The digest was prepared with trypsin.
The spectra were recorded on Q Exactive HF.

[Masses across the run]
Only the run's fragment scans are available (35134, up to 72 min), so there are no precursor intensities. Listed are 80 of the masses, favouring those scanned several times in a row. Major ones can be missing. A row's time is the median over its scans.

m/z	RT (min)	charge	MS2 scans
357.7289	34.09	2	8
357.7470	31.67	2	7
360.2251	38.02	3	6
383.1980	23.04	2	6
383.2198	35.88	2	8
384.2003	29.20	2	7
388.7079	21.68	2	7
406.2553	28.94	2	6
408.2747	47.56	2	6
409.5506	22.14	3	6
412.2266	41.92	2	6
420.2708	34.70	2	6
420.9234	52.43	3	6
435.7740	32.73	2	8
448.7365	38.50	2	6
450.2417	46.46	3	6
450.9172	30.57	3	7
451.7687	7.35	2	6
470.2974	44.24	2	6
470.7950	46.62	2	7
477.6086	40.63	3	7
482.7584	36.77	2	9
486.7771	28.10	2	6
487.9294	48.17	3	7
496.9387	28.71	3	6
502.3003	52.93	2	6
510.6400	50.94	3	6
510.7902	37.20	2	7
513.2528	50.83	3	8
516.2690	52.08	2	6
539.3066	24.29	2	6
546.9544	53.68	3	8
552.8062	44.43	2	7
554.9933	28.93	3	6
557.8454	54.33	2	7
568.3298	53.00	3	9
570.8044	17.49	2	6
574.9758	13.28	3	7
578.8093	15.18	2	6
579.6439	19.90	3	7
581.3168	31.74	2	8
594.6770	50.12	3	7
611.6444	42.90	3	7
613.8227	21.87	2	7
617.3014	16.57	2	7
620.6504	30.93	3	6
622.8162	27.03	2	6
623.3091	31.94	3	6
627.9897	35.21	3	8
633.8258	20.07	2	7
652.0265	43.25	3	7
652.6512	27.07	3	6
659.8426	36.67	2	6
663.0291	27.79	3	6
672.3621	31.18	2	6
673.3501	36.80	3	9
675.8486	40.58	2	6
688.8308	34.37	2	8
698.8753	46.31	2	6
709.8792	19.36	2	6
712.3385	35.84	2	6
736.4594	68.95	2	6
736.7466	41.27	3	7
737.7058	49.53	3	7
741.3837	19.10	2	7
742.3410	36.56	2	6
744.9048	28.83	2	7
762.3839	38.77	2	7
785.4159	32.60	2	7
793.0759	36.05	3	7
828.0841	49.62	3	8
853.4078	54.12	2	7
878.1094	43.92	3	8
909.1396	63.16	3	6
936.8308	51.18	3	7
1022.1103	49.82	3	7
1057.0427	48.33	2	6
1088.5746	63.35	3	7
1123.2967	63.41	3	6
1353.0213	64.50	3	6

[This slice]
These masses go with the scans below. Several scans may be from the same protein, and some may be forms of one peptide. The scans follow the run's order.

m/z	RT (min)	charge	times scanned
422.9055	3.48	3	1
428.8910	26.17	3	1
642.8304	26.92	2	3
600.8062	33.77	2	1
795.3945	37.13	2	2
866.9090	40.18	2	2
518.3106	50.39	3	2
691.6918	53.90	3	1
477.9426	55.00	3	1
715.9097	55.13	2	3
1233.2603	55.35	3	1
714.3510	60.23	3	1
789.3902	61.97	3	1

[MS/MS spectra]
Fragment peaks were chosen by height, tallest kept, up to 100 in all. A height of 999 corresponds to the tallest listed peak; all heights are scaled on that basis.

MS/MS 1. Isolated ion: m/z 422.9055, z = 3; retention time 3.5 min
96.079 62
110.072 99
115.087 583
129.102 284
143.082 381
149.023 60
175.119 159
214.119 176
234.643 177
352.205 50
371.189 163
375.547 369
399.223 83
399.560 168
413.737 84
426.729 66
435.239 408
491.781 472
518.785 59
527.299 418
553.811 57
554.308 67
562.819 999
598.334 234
Fragment ions: no assignments
Shortlist: unidentified

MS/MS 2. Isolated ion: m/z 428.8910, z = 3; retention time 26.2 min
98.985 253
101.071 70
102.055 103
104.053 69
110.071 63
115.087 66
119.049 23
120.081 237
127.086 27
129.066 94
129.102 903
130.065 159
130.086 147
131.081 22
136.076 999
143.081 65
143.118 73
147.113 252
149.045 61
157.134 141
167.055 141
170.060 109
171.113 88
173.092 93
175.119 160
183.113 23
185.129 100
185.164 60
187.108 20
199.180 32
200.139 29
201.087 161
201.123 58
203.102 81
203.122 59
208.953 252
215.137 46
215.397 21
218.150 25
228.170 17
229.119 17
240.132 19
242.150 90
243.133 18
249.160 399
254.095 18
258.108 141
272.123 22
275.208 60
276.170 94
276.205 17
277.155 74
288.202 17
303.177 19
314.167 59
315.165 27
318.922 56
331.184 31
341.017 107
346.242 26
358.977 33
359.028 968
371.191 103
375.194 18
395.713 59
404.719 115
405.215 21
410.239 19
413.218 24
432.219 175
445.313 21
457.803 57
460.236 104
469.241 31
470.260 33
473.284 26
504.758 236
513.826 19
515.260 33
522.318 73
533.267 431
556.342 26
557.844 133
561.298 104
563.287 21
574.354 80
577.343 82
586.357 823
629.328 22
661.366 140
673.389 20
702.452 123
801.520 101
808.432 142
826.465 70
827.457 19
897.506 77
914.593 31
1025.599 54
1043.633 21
Fragment ions: 175.119 is y1 +R | 375.194 is y3 +AE | 432.219 is y4 +G | 533.267 is y5 +T | 661.366 is y6 +K | 331.184 is y6^2 | 808.432 is y7 +F | 404.719 is y7^2 | 469.241 is y8^2 +E | 504.758 is y9^2 +A | 561.298 is y10^2 +L | 277.155 is b2 +YL | 515.260 is y5-H2O | 395.713 is y7-H2O^2 | 460.236 is y8-H2O^2 | 249.160 is a2 | 258.108 is int. GAE | 405.215 is int. EFK | 102.055 is immonium E | 120.081 is immonium F | 136.076 is immonium Y
Shortlist:
1. YLAEFKTGAER (almost certain, 99%)
Likely also present: IGAELVKEVAKK, 3+, precursor 428.93. Ions: 147.113 is y1 | 171.113 is b2 | 242.150 is b3 | 275.208 is y2 | 346.242 is y3 | 371.191 is b4 | 445.313 is y4 | 574.354 is y5 | 702.452 is y6 | 801.520 is y7

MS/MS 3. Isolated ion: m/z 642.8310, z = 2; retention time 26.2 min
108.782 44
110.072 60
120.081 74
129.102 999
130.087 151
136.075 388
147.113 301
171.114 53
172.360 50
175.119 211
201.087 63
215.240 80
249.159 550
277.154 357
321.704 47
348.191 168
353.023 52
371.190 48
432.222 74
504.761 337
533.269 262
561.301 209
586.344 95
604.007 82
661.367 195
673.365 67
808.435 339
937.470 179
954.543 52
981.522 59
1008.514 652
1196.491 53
Same neutral mass as scan 2, at another charge and at about the same time. Shared peaks include scan 2's b2, y1, y4, y5, y6, y7, y9^2 and y10^2.
Fragment ions: 175.119 is y1 +R | 432.222 is y4 +GAE | 533.269 is y5 +T | 661.367 is y6 +K | 808.435 is y7 +F | 937.470 is y8 +E | 1008.514 is y9 +A | 504.761 is y9^2 | 561.301 is y10^2 +L | 277.154 is b2 +YL | 348.191 is b3 +A | 981.522 is b9 | 249.159 is a2 | 201.087 is int. AE | 120.081 is immonium F | 136.075 is immonium Y
Shortlist:
1. YLAEFKTGAER (almost certain, 99%)

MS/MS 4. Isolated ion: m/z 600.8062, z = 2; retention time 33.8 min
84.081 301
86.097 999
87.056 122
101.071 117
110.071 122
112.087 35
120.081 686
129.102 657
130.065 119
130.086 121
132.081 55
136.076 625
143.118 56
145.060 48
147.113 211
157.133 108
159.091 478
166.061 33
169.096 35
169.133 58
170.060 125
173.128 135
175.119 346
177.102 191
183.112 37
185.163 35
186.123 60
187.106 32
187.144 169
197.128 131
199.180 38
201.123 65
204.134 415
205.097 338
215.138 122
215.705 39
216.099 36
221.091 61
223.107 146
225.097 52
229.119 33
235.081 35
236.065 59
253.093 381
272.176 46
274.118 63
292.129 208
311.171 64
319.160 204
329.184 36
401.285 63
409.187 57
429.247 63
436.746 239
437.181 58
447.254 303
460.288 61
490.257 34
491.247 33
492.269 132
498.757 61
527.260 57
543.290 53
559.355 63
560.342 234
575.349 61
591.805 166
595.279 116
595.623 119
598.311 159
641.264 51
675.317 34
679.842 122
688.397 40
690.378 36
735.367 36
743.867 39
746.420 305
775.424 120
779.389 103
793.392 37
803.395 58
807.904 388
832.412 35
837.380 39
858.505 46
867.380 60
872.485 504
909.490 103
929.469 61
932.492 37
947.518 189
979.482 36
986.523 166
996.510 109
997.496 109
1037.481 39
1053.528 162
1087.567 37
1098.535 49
Fragment ions: 147.113 is y1 +K | 204.134 is y2 +G | 319.160 is y3 +D | 447.254 is y4 +K | 996.510 is y8 | 498.757 is y8^2 | 1053.528 is y9 +G | 205.097 is b2 +FG | 997.496 is b8 | 129.102 is y1-H2O | 130.086 is y1-NH3 | 186.123 is y2-H2O | 187.106 is y2-NH3 | 429.247 is y4-H2O | 490.257 is y8-NH3^2 | 979.482 is b8-H2O | 1037.481 is b9-NH3 | 177.102 is a2 | 591.805 is prec-H2O^2 | 84.081 is immonium K-NH3 | 120.081 is immonium F | 136.076 is immonium Y | 159.091 is immonium W
Shortlist:
1. FGTYWVKDGK (more likely than not, 80%)

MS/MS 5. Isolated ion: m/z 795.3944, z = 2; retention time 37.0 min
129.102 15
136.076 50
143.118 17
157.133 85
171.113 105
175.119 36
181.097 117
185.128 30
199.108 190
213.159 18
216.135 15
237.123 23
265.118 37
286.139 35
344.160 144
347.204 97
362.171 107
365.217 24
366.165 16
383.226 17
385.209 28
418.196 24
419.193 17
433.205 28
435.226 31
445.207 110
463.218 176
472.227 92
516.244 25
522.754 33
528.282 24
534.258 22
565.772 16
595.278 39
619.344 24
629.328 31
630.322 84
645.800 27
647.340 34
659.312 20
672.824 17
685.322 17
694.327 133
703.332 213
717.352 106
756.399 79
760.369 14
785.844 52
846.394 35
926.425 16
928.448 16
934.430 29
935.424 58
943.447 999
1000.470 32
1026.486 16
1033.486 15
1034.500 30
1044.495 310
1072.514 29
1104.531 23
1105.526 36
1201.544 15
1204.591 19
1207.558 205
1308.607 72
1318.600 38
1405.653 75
Fragment ions: no assignments
Shortlist: unassigned

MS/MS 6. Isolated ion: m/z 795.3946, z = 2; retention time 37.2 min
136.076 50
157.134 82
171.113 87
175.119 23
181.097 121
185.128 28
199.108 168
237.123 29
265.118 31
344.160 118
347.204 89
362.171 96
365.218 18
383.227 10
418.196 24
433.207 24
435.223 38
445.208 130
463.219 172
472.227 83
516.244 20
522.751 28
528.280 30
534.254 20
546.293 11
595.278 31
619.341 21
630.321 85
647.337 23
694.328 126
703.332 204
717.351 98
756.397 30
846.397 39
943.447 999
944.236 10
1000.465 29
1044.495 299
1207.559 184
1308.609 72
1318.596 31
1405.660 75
Fragment ions: no assignments
Shortlist: no reliable match

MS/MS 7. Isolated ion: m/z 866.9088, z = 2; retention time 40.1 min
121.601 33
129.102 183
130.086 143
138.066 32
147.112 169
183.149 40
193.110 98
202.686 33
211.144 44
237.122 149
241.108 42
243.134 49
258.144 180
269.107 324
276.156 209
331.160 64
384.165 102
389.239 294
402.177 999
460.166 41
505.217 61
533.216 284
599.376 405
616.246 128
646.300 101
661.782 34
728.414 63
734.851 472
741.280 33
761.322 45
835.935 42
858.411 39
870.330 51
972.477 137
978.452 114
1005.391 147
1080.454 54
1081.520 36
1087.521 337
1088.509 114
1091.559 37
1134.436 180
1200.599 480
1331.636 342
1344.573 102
Fragment ions: 147.112 is y1 +K | 276.156 is y2 +E | 389.239 is y3 +L | 599.376 is y5 +PI | 728.414 is y6 +E | 972.477 is y8 +ED | 1087.521 is y9 +D | 1200.599 is y10 +I | 1331.636 is y11 +M | 734.851 is y12^2 +H | 402.177 is b3 +TYH | 533.216 is b4 +M | 646.300 is b5 +I | 761.322 is b6 +D | 1005.391 is b8 +ED | 1134.436 is b9 +E | 616.246 is b10^2 +P | 1344.573 is b11 +I | 129.102 is y1-H2O | 130.086 is y1-NH3 | 258.144 is y2-H2O | 384.165 is b3-H2O | 237.122 is a2 | 183.149 is int. PI-CO | 211.144 is int. PI | 243.134 is int. LE | 269.107 is int. HM
Shortlist:
1. TYHMIDEDEPILEK (almost certain, 99%)

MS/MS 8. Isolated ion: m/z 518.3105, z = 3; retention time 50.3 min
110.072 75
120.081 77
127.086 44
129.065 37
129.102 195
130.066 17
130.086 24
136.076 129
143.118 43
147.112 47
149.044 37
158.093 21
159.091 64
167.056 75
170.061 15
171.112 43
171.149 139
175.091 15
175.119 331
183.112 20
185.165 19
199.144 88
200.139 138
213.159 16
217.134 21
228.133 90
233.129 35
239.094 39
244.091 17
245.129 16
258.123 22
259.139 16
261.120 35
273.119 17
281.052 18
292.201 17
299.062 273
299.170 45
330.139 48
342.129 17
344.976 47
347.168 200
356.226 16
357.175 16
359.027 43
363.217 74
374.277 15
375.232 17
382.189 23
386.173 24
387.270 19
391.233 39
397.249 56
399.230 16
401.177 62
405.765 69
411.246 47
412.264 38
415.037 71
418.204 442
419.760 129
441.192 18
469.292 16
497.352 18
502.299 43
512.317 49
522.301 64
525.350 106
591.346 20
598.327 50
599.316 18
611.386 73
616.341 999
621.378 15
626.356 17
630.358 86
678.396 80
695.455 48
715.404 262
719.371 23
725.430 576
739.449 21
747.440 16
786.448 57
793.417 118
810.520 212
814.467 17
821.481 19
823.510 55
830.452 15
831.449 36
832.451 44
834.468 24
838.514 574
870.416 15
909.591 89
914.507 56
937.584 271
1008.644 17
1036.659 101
Fragment ions: no assignments
Shortlist: unidentified

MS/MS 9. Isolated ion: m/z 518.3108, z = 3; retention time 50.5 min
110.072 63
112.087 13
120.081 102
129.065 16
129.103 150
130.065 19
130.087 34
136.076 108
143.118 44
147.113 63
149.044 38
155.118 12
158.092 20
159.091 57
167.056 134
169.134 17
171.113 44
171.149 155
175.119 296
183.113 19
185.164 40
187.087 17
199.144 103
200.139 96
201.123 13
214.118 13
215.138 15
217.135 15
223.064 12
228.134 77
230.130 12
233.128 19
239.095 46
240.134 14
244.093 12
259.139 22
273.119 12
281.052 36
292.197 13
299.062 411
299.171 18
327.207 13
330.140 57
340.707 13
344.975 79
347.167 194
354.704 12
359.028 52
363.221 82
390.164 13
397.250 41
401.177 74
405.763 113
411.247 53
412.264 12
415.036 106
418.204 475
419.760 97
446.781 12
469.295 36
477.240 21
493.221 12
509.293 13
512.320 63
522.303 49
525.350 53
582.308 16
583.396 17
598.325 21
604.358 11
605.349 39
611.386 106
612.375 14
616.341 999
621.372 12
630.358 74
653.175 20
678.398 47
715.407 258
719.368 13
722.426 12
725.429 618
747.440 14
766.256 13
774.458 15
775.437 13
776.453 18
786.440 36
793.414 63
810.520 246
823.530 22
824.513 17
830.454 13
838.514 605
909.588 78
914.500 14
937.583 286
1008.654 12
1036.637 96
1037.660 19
Fragment ions: no assignments
Shortlist: no confident match

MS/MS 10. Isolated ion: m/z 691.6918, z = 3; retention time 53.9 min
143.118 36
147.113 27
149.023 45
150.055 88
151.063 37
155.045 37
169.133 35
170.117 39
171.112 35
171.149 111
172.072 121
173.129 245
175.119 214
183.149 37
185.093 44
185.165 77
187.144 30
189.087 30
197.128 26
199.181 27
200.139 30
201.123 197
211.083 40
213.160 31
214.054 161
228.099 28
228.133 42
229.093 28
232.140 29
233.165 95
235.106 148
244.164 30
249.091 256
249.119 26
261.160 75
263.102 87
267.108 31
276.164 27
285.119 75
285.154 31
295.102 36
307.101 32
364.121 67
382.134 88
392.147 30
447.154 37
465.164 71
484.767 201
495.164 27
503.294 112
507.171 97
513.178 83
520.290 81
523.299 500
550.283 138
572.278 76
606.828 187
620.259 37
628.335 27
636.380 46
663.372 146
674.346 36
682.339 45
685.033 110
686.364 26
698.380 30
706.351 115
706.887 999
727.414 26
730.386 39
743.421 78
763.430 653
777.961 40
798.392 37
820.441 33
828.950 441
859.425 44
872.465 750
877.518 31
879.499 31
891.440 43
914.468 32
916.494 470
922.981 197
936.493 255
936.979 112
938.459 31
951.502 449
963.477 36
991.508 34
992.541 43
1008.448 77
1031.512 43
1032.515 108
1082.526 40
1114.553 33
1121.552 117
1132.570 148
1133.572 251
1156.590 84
Fragment ions: 175.119 is y1 +R | 484.767 is y8^2 | 550.283 is y9^2 +M | 606.828 is y10^2 +I | 663.372 is y11^2 +L | 706.887 is y12^2 +S | 763.430 is y13^2 +I | 828.950 is y14^2 +M | 872.465 is y15^2 +S | 922.981 is y16^2 +T | 951.502 is y17^2 +G | 172.072 is b2 +GN | 229.093 is b3 +G | 698.380 is y12-NH3^2 | 820.441 is y14-NH3^2 | 914.468 is y16-NH3^2 | 155.045 is b2-NH3 | 211.083 is b3-H2O | 173.129 is int. IS-CO | 189.087 is int. TS | 200.139 is int. QV-CO | 201.123 is int. IS | 228.133 is int. QV
Shortlist:
1. GNGTSMISLIMPPRD[+14.0157]QVSR (about even, 55%)
2. GNGTSMISLIMPPR[+14.0157]DQVSR (less likely, 25%)
3. GNGTSMISLIMPPRDQVSR[+14.0157] (less likely, 5%)
Too few site-determining ions to place the modification firmly.

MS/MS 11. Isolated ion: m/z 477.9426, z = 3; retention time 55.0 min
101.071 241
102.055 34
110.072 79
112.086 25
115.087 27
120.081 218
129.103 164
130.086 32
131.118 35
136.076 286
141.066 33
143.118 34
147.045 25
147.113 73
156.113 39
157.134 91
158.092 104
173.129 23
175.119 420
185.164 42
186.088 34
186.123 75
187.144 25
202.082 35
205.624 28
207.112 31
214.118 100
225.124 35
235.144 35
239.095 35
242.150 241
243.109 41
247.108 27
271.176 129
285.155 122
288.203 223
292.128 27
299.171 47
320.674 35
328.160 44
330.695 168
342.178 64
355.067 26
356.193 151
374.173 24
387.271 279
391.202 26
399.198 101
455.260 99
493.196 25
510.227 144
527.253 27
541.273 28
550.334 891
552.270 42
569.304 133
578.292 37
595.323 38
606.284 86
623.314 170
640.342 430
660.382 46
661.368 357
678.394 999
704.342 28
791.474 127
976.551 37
Fragment ions: 175.119 is y1 +R | 288.203 is y2 +L | 387.271 is y3 +V | 550.334 is y4 +Y | 678.394 is y5 +Q | 791.474 is y6 +L | 976.551 is y8 +NA | 242.150 is b2 +IQ | 356.193 is b3 +N | 455.260 is b4 +V | 569.304 is b5 +N | 640.342 is b6 +A | 158.092 is y1-NH3 | 271.176 is y2-NH3 | 661.368 is y5-NH3 | 225.124 is b2-NH3 | 623.314 is b6-NH3 | 186.088 is int. NA | 186.123 is int. NV-CO | 214.118 is int. NV | 243.109 is int. QN | 285.155 is int. VNA | 292.128 is int. QY | 299.171 is int. NAL | 328.160 is int. NVN | 342.178 is int. QNV | 399.198 is int. NVNA | 101.071 is immonium Q | 112.086 is immonium R-NH3 | 136.076 is immonium Y
Shortlist:
1. IQNVNALQYVLR at M+1 (almost certain, 99%)

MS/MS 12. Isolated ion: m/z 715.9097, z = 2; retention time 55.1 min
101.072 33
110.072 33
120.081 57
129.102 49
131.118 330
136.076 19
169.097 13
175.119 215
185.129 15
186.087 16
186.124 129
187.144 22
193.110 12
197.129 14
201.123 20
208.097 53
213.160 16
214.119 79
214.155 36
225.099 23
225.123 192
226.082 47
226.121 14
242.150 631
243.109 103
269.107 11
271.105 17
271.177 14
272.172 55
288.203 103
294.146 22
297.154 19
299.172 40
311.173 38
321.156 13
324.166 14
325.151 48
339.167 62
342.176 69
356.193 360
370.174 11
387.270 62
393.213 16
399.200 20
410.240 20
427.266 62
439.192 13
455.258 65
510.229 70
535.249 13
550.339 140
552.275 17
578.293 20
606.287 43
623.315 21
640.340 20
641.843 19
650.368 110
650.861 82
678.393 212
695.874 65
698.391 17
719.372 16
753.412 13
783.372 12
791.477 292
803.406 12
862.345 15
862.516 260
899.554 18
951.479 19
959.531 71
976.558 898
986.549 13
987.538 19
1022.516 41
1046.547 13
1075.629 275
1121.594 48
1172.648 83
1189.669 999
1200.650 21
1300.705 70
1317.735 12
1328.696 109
Fragment ions: 175.119 is y1 +R | 288.203 is y2 +L | 387.270 is y3 +V | 550.339 is y4 +Y | 678.393 is y5 +Q | 791.477 is y6 +L | 862.516 is y7 +A | 976.558 is y8 +N | 1075.629 is y9 +V | 1189.669 is y10 +N | 1317.735 is y11 +Q | 242.150 is b2 +IQ | 356.193 is b3 +N | 455.258 is b4 +V | 640.340 is b6 +NA | 271.177 is y2-NH3 | 959.531 is y8-NH3 | 1172.648 is y10-NH3 | 1300.705 is y11-NH3 | 225.123 is b2-NH3 | 339.167 is b3-NH3 | 552.275 is b5-NH3 | 623.315 is b6-NH3 | 214.155 is a2 | 427.266 is a4 | 185.129 is int. AL | 186.087 is int. NA | 186.124 is int. NV-CO | 213.160 is int. VL | 214.119 is int. NV | 243.109 is int. QN | 299.172 is int. NAL | 342.176 is int. QNV | 399.200 is int. NVNA | 101.072 is immonium Q | 136.076 is immonium Y
Shortlist:
1. IQNVNALQYVLR (almost certain, 99%)

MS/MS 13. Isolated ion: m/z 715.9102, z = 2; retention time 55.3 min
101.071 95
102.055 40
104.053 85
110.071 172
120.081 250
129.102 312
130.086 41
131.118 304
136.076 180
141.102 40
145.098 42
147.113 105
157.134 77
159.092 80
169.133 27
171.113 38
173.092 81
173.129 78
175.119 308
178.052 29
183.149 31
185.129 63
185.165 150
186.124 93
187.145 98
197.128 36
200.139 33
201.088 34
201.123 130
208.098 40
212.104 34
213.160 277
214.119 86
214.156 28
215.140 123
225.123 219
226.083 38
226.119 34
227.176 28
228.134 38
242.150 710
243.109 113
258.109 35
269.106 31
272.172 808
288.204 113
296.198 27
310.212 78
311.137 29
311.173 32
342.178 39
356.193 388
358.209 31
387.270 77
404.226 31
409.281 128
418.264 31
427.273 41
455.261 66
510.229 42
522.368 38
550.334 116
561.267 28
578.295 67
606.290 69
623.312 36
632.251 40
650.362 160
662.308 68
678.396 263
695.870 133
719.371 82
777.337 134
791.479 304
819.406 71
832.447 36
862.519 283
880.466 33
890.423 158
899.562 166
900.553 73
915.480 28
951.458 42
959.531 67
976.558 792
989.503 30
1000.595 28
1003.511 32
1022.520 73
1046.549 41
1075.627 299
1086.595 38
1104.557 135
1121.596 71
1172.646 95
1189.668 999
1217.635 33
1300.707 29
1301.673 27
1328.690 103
The same precursor as scan 12 and at about the same time. Shared peaks include that scan's y3, y4, y5, y6, y7, y8, y9 and y10.
Fragment ions: 175.119 is y1 +R | 288.204 is y2 +L | 387.270 is y3 +V | 550.334 is y4 +Y | 678.396 is y5 +Q | 791.479 is y6 +L | 862.519 is y7 +A | 976.558 is y8 +N | 1075.627 is y9 +V | 1189.668 is y10 +N | 242.150 is b2 +IQ | 356.193 is b3 +N | 455.261 is b4 +V | 959.531 is y8-NH3 | 1172.646 is y10-NH3 | 1300.707 is y11-NH3 | 225.123 is b2-NH3 | 623.312 is b6-NH3 | 214.156 is a2 | 157.134 is int. AL-CO | 185.129 is int. AL | 185.165 is int. VL-CO | 186.124 is int. NV-CO | 213.160 is int. VL | 214.119 is int. NV | 243.109 is int. QN | 342.178 is int. QNV | 101.071 is immonium Q | 136.076 is immonium Y
Shortlist:
1. IQNVNALQYVLR (almost certain, 99%)

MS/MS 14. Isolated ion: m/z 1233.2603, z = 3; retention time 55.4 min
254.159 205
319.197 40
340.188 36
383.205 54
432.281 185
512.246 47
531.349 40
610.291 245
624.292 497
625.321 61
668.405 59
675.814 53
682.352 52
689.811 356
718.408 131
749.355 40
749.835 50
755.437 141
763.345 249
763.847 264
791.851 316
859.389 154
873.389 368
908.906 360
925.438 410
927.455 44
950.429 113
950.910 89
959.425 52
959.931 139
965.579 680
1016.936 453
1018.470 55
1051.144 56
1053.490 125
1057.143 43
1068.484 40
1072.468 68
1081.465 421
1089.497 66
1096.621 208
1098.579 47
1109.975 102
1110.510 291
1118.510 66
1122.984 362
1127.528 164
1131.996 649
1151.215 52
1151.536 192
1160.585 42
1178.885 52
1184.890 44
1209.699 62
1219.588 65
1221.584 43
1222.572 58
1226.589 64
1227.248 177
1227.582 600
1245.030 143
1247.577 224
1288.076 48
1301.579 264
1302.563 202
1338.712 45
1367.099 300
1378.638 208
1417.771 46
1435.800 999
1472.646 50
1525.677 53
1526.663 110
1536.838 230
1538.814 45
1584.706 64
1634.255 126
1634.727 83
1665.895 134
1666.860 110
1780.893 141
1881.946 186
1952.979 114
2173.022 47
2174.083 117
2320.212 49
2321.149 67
Fragment ions: no assignments
Shortlist: none found

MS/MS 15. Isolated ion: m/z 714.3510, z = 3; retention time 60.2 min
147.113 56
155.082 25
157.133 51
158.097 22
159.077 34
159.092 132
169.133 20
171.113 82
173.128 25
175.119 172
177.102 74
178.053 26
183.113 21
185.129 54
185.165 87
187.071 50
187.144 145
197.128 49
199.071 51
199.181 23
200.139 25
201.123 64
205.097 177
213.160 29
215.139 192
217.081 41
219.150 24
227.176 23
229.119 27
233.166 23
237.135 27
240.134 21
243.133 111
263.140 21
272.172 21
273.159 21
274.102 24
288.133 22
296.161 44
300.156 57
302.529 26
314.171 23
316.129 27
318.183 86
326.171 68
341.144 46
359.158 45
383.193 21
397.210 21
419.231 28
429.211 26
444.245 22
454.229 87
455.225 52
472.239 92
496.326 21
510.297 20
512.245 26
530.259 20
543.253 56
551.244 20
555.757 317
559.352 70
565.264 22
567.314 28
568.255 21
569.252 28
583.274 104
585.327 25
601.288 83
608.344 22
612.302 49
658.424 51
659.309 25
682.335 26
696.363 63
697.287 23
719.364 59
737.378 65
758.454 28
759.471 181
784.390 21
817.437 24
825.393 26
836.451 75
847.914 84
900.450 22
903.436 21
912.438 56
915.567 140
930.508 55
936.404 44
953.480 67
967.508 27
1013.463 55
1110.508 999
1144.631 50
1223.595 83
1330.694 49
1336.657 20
Fragment ions: 175.119 is y1 +R | 568.255 is y4 +MFD | 825.393 is y6 +KE | 1013.463 is y8 +GM | 1110.508 is y9 +P | 555.757 is y9^2 | 1223.595 is y10 +I | 612.302 is y10^2 | 847.914 is y15^2 | 912.438 is y16^2 +E | 205.097 is b2 +FG | 318.183 is b3 +L | 903.436 is y16-H2O^2 | 429.211 is b4-H2O | 900.450 is b9-H2O | 177.102 is a2 | 300.156 is int. GLE | 359.158 is int. GAE[+14.0157]S
Shortlist:
1. FGLEGAE[+14.0157]SLIPGMKEMFDR (about even, 60%)

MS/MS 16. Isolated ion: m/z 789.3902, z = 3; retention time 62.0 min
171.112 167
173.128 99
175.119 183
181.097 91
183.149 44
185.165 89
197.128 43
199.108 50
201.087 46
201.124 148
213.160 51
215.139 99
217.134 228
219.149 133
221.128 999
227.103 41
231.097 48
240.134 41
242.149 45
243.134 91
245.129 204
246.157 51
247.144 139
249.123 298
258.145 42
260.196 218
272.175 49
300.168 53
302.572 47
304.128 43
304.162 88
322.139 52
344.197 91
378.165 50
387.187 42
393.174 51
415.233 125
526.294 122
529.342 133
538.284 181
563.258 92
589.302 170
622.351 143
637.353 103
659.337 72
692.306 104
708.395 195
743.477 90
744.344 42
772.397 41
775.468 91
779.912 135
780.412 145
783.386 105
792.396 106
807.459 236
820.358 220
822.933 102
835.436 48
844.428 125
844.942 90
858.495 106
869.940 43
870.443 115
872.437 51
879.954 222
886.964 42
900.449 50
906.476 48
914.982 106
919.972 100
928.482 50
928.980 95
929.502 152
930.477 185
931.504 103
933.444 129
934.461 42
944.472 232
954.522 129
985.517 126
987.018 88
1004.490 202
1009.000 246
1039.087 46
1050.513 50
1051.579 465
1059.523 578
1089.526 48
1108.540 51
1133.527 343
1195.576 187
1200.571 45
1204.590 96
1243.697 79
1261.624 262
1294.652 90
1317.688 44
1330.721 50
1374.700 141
Fragment ions: 175.119 is y1 +R | 304.162 is y2 +E | 563.258 is y4 +QM | 692.306 is y5 +E | 820.358 is y6 +Q | 933.444 is y7 +I | 1004.490 is y8 +A | 1133.527 is y9 +E | 1261.624 is y10 +K | 1374.700 is y11 +L | 779.912 is y13^2 +AL | 844.428 is y14^2 +E | 879.954 is y15^2 +A | 944.472 is y16^2 +E | 1009.000 is y17^2 +E | 1059.523 is y18^2 +T | 249.123 is b2 +TF | 835.436 is y14-H2O^2 | 1050.513 is y18-H2O^2 | 221.128 is a2 | 783.386 is prec-H2O^3 | 378.165 is int. FTE | 780.412 is y13^2 M+1
Shortlist:
1. TFTEEAEALLKEAIQEQMER (almost certain, 99%)

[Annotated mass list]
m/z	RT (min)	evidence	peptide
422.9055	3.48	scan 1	unknown
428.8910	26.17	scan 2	YLAEFKTGAER
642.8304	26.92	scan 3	YLAEFKTGAER
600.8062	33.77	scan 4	FGTYWVKDGK (uncertain)
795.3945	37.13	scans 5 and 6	unknown
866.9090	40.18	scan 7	TYHMIDEDEPILEK
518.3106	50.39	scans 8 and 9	unknown
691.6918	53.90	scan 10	GNGTSMISLIMPPRD[+14.0157]QVSR (site uncertain)
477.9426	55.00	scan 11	IQNVNALQYVLR at M+1
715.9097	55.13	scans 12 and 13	IQNVNALQYVLR
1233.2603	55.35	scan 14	unknown
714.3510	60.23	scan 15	FGLEGAE[+14.0157]SLIPGMKEMFDR (uncertain)
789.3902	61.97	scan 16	TFTEEAEALLKEAIQEQMER